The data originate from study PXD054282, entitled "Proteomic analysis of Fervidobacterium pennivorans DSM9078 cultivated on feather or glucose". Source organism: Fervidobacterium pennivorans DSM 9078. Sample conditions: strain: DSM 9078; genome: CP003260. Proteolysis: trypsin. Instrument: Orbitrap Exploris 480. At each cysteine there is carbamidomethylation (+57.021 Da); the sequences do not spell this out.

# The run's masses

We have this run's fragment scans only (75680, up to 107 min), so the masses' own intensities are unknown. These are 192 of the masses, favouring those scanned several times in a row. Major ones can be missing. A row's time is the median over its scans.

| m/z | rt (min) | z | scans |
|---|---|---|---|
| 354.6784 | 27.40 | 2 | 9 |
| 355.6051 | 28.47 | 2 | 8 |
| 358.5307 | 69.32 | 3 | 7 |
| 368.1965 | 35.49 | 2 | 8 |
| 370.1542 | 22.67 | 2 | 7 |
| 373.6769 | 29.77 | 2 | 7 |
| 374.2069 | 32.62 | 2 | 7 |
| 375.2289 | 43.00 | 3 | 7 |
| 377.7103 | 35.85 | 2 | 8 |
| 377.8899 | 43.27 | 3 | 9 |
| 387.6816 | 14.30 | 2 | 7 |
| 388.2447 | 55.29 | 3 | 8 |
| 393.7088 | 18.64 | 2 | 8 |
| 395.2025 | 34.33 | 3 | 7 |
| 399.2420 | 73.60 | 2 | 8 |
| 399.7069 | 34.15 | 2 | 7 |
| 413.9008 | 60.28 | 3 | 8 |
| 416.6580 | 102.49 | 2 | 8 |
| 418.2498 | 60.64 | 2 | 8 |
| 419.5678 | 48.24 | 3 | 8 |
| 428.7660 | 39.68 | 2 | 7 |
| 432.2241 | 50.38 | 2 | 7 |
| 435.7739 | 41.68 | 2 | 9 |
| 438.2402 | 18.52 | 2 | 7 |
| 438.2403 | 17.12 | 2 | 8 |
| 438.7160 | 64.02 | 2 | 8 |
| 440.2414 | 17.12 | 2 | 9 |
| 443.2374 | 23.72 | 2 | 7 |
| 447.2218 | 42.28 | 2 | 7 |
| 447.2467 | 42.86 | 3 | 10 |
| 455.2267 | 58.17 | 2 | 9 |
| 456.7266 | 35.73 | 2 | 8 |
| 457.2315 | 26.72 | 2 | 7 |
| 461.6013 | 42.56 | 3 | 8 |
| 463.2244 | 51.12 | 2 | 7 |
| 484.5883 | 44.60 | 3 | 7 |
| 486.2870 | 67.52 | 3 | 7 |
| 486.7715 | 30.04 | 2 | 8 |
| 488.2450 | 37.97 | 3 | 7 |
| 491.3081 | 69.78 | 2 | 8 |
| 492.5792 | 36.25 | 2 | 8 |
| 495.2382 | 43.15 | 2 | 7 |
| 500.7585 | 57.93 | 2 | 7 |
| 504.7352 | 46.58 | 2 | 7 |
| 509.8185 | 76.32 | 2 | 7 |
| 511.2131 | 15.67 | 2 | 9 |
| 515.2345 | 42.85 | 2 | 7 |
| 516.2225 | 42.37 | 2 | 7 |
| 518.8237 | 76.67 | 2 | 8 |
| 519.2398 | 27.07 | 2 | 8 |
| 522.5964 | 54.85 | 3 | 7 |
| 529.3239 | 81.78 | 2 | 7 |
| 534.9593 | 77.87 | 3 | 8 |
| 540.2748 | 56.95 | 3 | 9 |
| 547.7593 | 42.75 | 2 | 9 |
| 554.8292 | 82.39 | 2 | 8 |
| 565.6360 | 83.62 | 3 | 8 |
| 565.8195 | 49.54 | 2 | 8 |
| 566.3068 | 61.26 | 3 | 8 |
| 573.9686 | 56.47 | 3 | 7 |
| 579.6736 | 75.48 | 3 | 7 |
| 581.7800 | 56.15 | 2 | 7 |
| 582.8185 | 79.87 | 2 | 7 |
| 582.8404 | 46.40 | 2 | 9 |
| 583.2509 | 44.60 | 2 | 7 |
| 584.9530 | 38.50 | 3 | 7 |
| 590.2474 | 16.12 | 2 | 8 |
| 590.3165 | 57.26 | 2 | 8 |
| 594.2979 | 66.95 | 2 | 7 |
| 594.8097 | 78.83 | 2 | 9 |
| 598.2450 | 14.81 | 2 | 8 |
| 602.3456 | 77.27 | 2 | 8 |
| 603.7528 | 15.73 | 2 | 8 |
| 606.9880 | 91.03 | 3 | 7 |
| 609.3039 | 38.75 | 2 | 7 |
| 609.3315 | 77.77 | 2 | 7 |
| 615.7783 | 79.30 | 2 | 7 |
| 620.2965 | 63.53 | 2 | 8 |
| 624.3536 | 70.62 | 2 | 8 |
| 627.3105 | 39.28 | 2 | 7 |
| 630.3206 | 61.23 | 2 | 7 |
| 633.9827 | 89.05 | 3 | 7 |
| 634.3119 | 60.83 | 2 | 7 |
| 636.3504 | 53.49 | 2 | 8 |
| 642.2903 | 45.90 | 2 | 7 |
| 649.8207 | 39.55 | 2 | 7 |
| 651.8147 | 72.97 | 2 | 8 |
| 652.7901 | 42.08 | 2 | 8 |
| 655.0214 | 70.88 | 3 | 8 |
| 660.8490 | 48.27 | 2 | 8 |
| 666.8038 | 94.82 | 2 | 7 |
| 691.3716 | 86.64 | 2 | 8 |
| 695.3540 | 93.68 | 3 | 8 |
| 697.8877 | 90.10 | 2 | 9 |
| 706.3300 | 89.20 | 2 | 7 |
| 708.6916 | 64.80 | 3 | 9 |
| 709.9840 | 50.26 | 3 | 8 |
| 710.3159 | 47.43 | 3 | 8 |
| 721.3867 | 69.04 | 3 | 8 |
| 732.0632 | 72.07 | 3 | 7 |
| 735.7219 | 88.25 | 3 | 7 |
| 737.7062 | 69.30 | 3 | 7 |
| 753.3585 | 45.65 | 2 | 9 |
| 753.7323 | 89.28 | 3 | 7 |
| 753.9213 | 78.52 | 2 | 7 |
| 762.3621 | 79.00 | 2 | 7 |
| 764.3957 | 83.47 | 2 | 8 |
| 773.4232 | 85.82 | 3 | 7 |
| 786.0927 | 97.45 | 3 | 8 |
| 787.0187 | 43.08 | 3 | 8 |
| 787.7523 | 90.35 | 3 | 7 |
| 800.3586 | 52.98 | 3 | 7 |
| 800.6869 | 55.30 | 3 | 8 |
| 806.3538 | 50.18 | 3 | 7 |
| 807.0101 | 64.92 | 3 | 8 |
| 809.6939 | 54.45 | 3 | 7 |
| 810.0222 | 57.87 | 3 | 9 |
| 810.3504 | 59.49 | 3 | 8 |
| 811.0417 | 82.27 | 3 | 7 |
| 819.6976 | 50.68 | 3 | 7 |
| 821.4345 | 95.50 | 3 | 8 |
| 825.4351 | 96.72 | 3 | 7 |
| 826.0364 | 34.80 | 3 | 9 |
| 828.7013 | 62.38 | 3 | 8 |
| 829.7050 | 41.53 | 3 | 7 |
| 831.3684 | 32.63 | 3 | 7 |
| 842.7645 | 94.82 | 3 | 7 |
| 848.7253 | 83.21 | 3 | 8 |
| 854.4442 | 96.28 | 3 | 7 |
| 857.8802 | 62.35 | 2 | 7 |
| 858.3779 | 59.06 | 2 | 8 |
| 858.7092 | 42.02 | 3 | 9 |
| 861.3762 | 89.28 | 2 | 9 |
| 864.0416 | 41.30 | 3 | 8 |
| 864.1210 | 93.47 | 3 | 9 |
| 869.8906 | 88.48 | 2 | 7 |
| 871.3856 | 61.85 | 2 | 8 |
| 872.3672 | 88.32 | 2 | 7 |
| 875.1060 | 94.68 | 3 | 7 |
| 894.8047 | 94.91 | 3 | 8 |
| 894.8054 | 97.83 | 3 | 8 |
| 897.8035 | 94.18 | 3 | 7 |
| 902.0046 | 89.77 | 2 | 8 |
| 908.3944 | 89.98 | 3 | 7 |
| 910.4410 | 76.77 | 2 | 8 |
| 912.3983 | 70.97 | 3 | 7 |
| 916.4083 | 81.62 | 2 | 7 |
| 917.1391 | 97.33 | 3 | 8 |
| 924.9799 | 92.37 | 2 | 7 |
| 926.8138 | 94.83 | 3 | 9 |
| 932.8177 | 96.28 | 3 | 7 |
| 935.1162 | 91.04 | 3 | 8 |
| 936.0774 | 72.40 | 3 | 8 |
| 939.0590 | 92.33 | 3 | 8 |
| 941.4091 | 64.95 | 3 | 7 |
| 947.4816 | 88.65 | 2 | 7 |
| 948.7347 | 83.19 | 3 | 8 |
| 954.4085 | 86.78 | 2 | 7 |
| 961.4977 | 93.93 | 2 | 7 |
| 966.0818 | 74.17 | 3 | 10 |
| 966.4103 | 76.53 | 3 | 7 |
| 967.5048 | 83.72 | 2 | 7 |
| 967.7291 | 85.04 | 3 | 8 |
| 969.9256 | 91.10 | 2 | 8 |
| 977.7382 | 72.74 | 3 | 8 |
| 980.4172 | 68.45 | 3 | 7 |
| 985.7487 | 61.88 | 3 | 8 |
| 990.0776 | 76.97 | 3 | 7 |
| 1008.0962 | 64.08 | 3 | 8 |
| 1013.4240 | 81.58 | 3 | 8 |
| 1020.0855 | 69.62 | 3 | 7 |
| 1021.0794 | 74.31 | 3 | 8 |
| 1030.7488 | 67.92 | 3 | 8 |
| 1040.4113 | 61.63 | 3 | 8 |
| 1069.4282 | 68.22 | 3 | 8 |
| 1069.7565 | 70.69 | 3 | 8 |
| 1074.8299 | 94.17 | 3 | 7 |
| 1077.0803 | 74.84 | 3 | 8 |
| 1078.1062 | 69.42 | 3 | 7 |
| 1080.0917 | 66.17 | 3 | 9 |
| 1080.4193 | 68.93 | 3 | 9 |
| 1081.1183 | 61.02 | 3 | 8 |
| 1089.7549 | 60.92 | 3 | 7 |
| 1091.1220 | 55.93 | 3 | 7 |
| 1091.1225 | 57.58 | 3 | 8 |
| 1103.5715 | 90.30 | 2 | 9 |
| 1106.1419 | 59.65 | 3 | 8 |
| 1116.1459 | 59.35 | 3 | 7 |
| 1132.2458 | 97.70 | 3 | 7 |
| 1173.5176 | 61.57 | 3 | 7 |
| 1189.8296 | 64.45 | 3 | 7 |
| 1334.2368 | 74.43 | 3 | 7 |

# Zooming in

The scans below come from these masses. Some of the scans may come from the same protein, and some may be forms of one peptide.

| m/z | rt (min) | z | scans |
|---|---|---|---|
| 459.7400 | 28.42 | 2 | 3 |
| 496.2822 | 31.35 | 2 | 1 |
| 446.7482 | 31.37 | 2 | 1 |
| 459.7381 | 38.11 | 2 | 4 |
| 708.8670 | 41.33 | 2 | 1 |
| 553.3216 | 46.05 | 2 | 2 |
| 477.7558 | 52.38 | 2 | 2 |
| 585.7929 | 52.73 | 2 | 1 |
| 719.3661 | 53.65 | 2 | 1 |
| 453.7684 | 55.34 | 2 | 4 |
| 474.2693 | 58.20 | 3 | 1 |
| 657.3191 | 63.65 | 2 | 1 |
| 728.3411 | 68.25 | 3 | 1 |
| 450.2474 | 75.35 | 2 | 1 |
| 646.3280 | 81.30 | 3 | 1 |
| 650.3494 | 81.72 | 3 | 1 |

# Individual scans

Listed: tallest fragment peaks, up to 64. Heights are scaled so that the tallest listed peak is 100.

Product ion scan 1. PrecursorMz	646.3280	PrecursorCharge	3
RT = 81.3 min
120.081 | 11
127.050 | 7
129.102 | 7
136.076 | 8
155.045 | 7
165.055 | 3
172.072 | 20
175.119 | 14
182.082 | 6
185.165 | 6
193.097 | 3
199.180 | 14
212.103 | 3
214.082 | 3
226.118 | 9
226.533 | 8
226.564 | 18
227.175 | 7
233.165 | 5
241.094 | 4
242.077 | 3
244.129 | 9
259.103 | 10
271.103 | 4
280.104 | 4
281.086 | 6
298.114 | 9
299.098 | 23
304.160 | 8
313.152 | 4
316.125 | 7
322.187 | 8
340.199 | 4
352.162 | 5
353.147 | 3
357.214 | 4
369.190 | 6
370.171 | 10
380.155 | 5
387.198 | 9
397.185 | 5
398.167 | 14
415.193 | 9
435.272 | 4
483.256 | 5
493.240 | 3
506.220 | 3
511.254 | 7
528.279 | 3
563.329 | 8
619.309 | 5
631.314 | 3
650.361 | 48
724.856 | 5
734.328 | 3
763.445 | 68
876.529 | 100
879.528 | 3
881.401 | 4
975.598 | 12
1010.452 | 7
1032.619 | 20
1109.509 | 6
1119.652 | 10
Ranking: {"ILFDPNKVEFDISDER": "highly likely"}
Matched peaks: 175.119 (y1), 304.160 (y2), 506.220 (y4), 619.309 (y5), 734.328 (y6), 881.401 (y7), 1010.452 (y8), 1109.509 (y9), 724.856 (y12^2+), 227.175 (b2), 199.180 (a2), 120.081 (imm F)
Probably co-isolated: GNSGVILSQIFR, 2+, precursor 645.86. Ions: 172.072 (b2), 259.103 (b3), 316.125 (b4), 322.187 (y2), 415.193 (b5), 435.272 (y3), 528.279 (b6), 563.329 (y4), 650.361 (y5), 763.445 (y6), 876.529 (y7), 975.598 (y8), 1032.619 (y9), 1119.652 (y10)

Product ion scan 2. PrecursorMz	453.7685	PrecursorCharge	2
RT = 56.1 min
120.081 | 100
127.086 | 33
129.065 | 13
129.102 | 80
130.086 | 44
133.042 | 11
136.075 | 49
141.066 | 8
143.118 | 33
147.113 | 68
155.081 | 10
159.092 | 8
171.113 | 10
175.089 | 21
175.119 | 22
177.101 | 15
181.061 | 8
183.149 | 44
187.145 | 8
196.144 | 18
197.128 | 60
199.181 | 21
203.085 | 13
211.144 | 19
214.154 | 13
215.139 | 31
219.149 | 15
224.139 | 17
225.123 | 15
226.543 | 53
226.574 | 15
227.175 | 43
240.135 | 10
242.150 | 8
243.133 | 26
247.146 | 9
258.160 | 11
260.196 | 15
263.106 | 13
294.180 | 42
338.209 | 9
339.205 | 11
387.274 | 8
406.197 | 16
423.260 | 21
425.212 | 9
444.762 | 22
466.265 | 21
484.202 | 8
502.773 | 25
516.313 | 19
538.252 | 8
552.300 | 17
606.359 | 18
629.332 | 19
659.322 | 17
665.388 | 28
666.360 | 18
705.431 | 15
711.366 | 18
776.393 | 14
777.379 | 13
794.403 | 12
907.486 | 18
Ranking: {"QLLEYIK": "almost certain"}
Matched peaks: 147.113 (y1), 260.196 (y2), 423.260 (y3), 552.300 (y4), 665.388 (y5), 242.150 (b2), 129.102 (y1-H2O), 130.086 (y1-NH3), 224.139 (b2-H2O), 225.123 (b2-NH3), 338.209 (b3-NH3), 466.265 (b4-H2O), 629.332 (b5-H2O), 214.154 (a2), 444.762 (p-H2O^2+), 406.197 (int LEY), 136.075 (imm Y)

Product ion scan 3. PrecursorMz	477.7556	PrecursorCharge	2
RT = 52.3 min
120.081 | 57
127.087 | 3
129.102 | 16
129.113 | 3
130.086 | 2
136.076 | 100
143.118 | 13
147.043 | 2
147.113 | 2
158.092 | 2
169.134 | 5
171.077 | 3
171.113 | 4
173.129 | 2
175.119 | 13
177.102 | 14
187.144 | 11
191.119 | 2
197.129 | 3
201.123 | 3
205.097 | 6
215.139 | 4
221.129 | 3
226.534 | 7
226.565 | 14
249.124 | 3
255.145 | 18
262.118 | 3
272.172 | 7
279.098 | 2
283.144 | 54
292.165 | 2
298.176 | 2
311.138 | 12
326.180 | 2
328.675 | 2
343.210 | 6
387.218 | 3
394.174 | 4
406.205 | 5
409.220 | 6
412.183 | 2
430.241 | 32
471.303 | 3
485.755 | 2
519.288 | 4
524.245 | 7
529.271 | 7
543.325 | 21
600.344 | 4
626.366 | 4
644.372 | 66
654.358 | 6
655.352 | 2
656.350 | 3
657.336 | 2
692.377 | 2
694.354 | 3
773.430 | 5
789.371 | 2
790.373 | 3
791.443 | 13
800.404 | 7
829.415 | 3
Ranking: {"YFTISAPR": "almost certain"}
Matched peaks: 175.119 (y1), 272.172 (y2), 343.210 (y3), 430.241 (y4), 543.325 (y5), 644.372 (y6), 791.443 (y7), 311.138 (b2), 412.183 (b3), 158.092 (y1-NH3), 255.145 (y2-NH3), 326.180 (y3-NH3), 626.366 (y6-H2O), 773.430 (y7-H2O), 387.218 (y7-H2O^2+), 394.174 (b3-H2O), 283.144 (a2), 173.129 (int IS-CO), 187.144 (int TI-CO), 197.129 (int TI-H2O), 201.123 (int IS), 215.139 (int TI), 221.129 (int FT-CO), 249.124 (int FT), 120.081 (imm F), 129.113 (imm R), 136.076 (imm Y)

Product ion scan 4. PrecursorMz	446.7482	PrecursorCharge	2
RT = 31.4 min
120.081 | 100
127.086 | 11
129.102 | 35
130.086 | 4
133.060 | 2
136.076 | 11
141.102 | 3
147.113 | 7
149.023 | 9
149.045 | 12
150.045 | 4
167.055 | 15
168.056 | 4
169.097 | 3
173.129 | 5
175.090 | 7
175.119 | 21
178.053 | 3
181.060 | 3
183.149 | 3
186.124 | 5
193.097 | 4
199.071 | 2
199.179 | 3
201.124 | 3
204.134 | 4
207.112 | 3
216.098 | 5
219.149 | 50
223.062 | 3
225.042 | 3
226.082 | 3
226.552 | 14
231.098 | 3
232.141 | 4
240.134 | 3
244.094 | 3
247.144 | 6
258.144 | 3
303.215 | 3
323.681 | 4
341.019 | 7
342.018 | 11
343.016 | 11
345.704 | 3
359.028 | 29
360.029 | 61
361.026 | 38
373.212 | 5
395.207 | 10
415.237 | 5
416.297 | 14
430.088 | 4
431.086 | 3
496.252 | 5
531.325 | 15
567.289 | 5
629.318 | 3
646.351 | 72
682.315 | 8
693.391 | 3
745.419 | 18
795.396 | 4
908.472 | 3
Ranking: {"FVDDIKR": "almost certain"}
Matched peaks: 175.119 (y1), 303.215 (y2), 416.297 (y3), 531.325 (y4), 646.351 (y5), 323.681 (y5^2+), 745.419 (y6), 373.212 (y6^2+), 247.144 (b2), 219.149 (a2), 120.081 (imm F)

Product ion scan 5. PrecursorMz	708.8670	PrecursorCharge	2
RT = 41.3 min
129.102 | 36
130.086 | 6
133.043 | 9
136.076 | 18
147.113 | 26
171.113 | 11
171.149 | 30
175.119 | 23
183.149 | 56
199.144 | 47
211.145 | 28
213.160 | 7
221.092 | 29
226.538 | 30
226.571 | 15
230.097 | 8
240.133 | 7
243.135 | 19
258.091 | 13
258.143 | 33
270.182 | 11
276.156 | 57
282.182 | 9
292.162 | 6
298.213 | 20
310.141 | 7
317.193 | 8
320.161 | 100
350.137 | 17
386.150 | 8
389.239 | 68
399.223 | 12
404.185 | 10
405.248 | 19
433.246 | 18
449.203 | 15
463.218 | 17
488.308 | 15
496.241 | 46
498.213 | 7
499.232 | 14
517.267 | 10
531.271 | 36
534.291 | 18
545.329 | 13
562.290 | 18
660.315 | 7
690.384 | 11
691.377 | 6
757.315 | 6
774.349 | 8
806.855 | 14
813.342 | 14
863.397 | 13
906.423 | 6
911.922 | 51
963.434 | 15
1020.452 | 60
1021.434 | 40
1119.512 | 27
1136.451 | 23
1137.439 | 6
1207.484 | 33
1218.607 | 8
Ranking: {"VVVVGGGNTAMDAAR": "almost certain"}
Matched peaks: 175.119 (y1), 317.193 (y3), 963.434 (y10), 1020.452 (y11), 1119.512 (y12), 199.144 (b2), 298.213 (b3), 171.149 (a2)

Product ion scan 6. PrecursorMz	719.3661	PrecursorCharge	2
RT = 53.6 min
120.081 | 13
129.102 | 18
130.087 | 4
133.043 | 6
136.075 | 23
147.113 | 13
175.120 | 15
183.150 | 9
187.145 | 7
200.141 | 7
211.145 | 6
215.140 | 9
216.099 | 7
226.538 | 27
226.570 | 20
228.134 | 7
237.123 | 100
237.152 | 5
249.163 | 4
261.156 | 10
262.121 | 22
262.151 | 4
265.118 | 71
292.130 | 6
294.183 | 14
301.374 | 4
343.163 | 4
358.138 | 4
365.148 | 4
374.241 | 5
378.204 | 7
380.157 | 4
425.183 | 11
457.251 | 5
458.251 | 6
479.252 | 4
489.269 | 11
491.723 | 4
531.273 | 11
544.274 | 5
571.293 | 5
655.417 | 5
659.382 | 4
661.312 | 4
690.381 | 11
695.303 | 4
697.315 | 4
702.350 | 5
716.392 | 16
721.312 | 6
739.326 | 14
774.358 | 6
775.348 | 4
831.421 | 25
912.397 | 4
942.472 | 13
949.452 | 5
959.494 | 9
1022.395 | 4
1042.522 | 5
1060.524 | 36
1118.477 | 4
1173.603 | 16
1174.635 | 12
Ranking: {"TYITQDGGIDLNK": "almost certain"}
Matched peaks: 147.113 (y1), 261.156 (y2), 374.241 (y3), 489.269 (y4), 659.382 (y6), 716.392 (y7), 831.421 (y8), 959.494 (y9), 1060.524 (y10), 1173.603 (y11), 265.118 (b2), 378.204 (b3), 479.252 (b4), 949.452 (b9), 129.102 (y1-H2O), 130.087 (y1-NH3), 1042.522 (y10-H2O), 237.123 (a2), 187.145 (int IT-CO), 200.141 (int LN-CO), 215.140 (int IT), 228.134 (int LN), 343.163 (int DLN), 358.138 (int QDGG), 136.075 (imm Y)

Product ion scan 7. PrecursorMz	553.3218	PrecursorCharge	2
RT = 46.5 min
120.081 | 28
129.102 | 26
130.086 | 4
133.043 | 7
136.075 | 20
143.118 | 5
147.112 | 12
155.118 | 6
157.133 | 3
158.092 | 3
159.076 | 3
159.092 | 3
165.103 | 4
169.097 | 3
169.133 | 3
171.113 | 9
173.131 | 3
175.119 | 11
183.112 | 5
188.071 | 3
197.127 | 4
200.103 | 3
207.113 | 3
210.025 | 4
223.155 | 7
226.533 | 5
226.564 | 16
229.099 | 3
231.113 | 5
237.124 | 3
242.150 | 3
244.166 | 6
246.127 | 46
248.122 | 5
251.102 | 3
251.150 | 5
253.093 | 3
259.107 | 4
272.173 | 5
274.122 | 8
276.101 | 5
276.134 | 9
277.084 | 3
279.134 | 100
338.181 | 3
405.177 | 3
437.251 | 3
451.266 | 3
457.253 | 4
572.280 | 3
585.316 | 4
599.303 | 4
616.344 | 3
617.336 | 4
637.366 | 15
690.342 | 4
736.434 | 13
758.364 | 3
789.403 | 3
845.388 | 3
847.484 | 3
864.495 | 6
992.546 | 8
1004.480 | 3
Ranking: {"LGAQVTVVYR": "almost certain"}
Matched peaks: 175.119 (y1), 338.181 (y2), 437.251 (y3), 637.366 (y5), 736.434 (y6), 864.495 (y7), 992.546 (y9), 171.113 (b2), 242.150 (b3), 158.092 (y1-NH3), 451.266 (b5-H2O), 143.118 (a2), 136.075 (imm Y)

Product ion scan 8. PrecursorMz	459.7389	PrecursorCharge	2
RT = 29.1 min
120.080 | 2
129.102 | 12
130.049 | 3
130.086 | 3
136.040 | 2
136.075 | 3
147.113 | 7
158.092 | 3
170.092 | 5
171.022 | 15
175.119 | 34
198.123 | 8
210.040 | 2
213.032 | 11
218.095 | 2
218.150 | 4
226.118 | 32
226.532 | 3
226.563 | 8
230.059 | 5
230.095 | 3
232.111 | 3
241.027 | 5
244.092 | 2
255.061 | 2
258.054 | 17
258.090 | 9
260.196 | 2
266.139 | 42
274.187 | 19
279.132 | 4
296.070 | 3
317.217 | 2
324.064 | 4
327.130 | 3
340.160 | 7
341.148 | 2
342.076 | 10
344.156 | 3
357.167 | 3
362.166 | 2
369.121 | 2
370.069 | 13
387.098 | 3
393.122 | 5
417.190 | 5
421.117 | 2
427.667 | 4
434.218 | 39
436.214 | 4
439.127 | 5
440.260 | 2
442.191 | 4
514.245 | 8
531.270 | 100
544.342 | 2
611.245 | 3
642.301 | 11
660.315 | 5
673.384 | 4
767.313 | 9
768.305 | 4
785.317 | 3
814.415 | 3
Ranking: {"NMENIVAK": "highly likely"}
Matched peaks: 147.113 (y1), 218.150 (y2), 317.217 (y3), 544.342 (y5), 673.384 (y6), 129.102 (y1-H2O), 130.086 (y1-NH3), 218.095 (a2)

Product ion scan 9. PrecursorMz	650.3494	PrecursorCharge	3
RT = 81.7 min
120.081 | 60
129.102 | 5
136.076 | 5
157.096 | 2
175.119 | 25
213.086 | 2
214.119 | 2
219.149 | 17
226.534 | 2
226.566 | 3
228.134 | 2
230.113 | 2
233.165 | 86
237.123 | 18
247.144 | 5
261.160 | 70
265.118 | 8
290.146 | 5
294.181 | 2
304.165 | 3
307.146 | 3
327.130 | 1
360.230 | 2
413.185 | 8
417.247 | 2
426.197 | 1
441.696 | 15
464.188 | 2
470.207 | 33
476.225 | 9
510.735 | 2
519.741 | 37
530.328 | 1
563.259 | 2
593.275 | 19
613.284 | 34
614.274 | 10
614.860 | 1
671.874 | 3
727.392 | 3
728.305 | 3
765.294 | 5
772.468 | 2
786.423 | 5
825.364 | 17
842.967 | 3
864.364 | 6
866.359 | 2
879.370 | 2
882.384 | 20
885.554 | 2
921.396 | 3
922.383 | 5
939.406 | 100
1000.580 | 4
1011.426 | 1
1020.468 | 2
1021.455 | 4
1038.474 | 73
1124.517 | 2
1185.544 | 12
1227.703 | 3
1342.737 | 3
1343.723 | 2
Relative to scan 6, this peptide measures about 511.31 Da heavier. Shared peaks include scan 6's b2. Moved by the same mass: that scan's y2 to 772.468 (y6 here), y3 to 885.554 (y7 here), y4 to 1000.580 (y8 here), y7 to 1227.703 (y11 here), y8 to 1342.737 (y12 here).
Ranking: {"TYITQDGGIDLNKLLER": "highly likely"}
Matched peaks: 175.119 (y1), 304.165 (y2), 417.247 (y3), 530.328 (y4), 772.468 (y6), 885.554 (y7), 1000.580 (y8), 1227.703 (y11), 1342.737 (y12), 671.874 (y12^2+), 786.423 (y14^2+), 842.967 (y15^2+), 265.118 (b2), 727.392 (y13-NH3^2+), 237.123 (a2), 136.076 (imm Y)

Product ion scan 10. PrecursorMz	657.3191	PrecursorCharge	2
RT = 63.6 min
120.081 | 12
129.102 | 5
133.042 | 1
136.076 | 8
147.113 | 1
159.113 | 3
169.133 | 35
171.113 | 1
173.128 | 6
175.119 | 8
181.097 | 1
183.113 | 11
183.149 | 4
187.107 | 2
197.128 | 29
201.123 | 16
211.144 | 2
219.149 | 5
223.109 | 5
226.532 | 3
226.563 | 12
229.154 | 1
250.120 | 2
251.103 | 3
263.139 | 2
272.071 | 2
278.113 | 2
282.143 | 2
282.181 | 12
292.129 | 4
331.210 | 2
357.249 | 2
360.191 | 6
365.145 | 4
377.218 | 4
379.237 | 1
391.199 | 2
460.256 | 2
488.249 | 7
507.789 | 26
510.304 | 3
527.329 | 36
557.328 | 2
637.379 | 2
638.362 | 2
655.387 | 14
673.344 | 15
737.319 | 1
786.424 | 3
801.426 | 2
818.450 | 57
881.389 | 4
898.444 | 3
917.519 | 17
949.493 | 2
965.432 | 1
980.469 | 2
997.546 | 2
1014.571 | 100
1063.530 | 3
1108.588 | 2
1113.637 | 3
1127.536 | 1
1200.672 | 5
Ranking: {"SYNYLPAICGR": "highly likely"}
Matched peaks: 175.119 (y1), 673.344 (y6), 786.424 (y7), 949.493 (y8), 1063.530 (y9), 251.103 (b2), 365.145 (b3), 223.109 (a2), 133.042 (imm C(cam)), 136.076 (imm Y)

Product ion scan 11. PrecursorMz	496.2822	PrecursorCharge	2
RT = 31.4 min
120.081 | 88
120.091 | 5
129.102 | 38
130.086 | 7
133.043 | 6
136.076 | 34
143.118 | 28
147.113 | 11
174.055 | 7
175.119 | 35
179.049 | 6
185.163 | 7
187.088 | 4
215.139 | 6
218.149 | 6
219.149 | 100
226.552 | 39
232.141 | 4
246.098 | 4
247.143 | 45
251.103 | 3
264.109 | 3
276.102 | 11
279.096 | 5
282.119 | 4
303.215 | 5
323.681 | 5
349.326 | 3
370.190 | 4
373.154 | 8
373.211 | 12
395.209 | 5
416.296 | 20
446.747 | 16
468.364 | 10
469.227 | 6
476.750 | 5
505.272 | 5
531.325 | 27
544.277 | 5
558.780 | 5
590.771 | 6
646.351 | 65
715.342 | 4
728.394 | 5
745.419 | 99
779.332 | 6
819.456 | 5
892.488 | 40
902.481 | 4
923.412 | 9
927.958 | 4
Compared with scan 4, this peptide measures about 99.07 Da heavier. The peaks in common include scan 4's y1, y2, y3, y4, y5, y5^2+, y6 and y6^2+.
Ranking: {"VFVDDIKR": "almost certain"}
Matched peaks: 175.119 (y1), 303.215 (y2), 416.296 (y3), 531.325 (y4), 646.351 (y5), 323.681 (y5^2+), 745.419 (y6), 373.211 (y6^2+), 892.488 (y7), 446.747 (y7^2+), 247.143 (b2), 728.394 (y6-NH3), 219.149 (a2), 120.081 (imm F)

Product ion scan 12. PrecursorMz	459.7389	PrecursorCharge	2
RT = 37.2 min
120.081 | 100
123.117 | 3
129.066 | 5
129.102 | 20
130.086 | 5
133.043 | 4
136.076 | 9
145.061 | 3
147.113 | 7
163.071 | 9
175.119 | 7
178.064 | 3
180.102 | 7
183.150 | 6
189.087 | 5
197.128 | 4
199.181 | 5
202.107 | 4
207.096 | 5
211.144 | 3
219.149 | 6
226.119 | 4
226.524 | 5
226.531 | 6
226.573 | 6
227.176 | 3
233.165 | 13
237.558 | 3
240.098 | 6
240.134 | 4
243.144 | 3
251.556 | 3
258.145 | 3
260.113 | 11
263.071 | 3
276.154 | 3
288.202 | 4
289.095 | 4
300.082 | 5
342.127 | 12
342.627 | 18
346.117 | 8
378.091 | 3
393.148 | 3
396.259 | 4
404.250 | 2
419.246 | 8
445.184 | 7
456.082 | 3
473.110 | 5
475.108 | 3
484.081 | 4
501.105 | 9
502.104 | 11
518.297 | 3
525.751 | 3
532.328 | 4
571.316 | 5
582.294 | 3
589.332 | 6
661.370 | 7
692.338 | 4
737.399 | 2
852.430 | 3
Ranking: {"EQEIMLR": "highly likely"}
Matched peaks: 175.119 (y1), 288.202 (y2), 419.246 (y3), 532.328 (y4), 661.370 (y5), 240.098 (b2-H2O)

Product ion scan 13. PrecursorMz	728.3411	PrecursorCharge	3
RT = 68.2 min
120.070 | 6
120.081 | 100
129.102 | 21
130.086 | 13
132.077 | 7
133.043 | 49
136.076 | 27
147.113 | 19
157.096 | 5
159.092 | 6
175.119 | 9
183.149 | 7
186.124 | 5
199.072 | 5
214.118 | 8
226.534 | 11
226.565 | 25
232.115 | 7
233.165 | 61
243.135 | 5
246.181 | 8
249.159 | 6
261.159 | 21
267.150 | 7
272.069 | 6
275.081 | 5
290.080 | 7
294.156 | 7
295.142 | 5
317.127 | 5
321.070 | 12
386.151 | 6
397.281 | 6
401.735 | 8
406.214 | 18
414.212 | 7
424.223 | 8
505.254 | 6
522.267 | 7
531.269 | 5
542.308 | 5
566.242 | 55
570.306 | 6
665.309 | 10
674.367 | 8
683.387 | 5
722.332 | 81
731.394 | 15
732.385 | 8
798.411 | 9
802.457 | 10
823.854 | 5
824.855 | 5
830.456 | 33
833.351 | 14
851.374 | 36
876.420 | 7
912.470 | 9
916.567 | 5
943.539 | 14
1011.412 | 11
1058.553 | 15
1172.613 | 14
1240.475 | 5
Ranking: {"FLYLHGVIDNCEGVCCVK": "almost certain"}
Matched peaks: 147.113 (y1), 246.181 (y2), 406.214 (y3), 566.242 (y4), 665.309 (y5), 722.332 (y6), 851.374 (y7), 1011.412 (y8), 1240.475 (y10), 823.854 (y14^2+), 261.159 (b2), 424.223 (b3), 674.367 (b5), 731.394 (b6), 830.456 (b7), 943.539 (b8), 1172.613 (b10), 129.102 (y1-H2O), 130.086 (y1-NH3), 233.165 (a2), 802.457 (a7), 157.096 (int GV), 272.069 (int CE-H2O), 275.081 (int NC), 290.080 (int CE), 294.156 (int HGV), 317.127 (int GVC), 321.070 (int CC), 414.212 (int YLH), 120.081 (imm F), 133.043 (imm C(cam)), 136.076 (imm Y)

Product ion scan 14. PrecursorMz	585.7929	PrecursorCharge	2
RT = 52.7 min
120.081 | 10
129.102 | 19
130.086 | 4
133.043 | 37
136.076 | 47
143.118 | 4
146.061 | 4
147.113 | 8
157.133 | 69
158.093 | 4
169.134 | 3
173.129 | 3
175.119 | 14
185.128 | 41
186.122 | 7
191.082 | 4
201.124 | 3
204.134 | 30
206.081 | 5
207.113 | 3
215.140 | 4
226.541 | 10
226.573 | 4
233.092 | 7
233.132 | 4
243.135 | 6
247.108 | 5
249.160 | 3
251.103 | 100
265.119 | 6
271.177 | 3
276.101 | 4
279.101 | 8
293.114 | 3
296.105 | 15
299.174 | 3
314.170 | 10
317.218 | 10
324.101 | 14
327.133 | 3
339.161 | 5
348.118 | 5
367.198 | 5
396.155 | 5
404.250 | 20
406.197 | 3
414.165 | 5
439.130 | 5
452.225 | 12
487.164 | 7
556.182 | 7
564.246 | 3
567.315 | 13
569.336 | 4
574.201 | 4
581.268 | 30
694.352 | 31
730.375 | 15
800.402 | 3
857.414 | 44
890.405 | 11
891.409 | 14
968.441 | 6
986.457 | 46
Ranking: {"ALEYIENYR": "almost certain"}
Matched peaks: 175.119 (y1), 452.225 (y3), 581.268 (y4), 694.352 (y5), 857.414 (y6), 986.457 (y7), 185.128 (b2), 314.170 (b3), 158.093 (y1-NH3), 564.246 (y4-NH3), 968.441 (y7-H2O), 157.133 (a2), 215.140 (int LE-CO), 243.135 (int LE), 265.119 (int EY-CO), 293.114 (int EY), 406.197 (int LEY), 136.076 (imm Y)

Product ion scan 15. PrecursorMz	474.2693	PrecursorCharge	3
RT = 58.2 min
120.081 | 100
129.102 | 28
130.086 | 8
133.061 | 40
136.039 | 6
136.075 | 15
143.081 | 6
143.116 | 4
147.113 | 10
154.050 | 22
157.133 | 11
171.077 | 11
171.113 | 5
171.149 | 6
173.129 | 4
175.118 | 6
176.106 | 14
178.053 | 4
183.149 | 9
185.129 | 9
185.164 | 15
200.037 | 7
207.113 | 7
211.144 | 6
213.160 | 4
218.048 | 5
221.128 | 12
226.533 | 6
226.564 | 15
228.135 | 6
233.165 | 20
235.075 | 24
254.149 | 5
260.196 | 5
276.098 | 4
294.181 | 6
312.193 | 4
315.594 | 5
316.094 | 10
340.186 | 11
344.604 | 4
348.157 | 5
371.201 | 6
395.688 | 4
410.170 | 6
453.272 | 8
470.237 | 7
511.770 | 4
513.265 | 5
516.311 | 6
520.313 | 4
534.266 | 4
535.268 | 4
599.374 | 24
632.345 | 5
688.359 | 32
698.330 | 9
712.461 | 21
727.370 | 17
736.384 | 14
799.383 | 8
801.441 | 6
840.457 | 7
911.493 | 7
Ranking: unknown

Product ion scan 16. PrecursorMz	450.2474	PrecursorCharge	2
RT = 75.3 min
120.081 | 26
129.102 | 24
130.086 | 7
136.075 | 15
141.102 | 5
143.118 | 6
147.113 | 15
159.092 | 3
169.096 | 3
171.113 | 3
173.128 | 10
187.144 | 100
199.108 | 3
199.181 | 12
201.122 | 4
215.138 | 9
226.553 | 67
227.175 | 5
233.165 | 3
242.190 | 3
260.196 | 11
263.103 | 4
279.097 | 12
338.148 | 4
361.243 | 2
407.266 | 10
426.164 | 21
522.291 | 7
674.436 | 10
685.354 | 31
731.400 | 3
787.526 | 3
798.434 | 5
Ranking: {"TLYDFLK": "almost certain"}
Matched peaks: 147.113 (y1), 260.196 (y2), 407.266 (y3), 522.291 (y4), 685.354 (y5), 798.434 (y6), 215.138 (b2), 129.102 (y1-H2O), 130.086 (y1-NH3), 187.144 (a2), 263.103 (int DF), 279.097 (int YD), 426.164 (int YDF), 120.081 (imm F), 136.075 (imm Y)

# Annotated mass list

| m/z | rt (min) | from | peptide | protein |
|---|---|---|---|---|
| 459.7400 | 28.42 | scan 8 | NMENIVAK | ATP-binding protein (H9UDQ1) |
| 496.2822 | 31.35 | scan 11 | VFVDDIKR | ATP-binding protein (H9UDQ1) |
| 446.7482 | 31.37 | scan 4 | FVDDIKR | ATP-binding protein (H9UDQ1) |
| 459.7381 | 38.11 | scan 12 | EQEIMLR | ATP-binding protein (H9UDQ1) |
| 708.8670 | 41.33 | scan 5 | VVVVGGGNTAMDAAR | NADPH-dependent glutamate synthase, homotetrameric (H9UAN2) |
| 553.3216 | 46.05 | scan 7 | LGAQVTVVYR | NADPH-dependent glutamate synthase, homotetrameric (H9UAN2) |
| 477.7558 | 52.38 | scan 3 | YFTISAPR | ATP-binding protein (H9UDQ1) |
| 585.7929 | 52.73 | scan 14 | ALEYIENYR | ATP-binding protein (H9UDQ1) |
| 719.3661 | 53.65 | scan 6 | TYITQDGGIDLNK | ATP-binding protein (H9UDQ1) |
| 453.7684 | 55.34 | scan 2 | QLLEYIK | ATP-binding protein (H9UDQ1) |
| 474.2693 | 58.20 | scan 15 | unlabelled | - |
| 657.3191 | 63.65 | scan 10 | SYNYLPAICGR | NADPH-dependent glutamate synthase, homotetrameric (H9UAN2) |
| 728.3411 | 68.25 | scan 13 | FLYLHGVIDNCEGVCCVK | ATP-binding protein (H9UDQ1) |
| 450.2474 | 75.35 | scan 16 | TLYDFLK | ATP-binding protein (H9UDQ1) |
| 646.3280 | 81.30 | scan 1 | ILFDPNKVEFDISDER | ATP-binding protein (H9UDQ1) |
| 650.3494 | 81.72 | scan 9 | TYITQDGGIDLNKLLER | ATP-binding protein (H9UDQ1) |

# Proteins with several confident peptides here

- Scans 1, 2, 3, 4, 6, 8, 9, 11, 12, 13, 14 and 16: 12 peptides of ATP-binding protein (Ferpe_1580, H9UDQ1). These scans cover residues 27-43, 83-90, 259-265, 271-278, 282-304, 307-324, 356-372 and 455-461 of its 507 residues.
- Scans 5, 7 and 10: 3 peptides of NADPH-dependent glutamate synthase, homotetrameric (Ferpe_0435, H9UAN2). These scans cover residues 79-89, 299-313 and 318-327 of its 476 residues.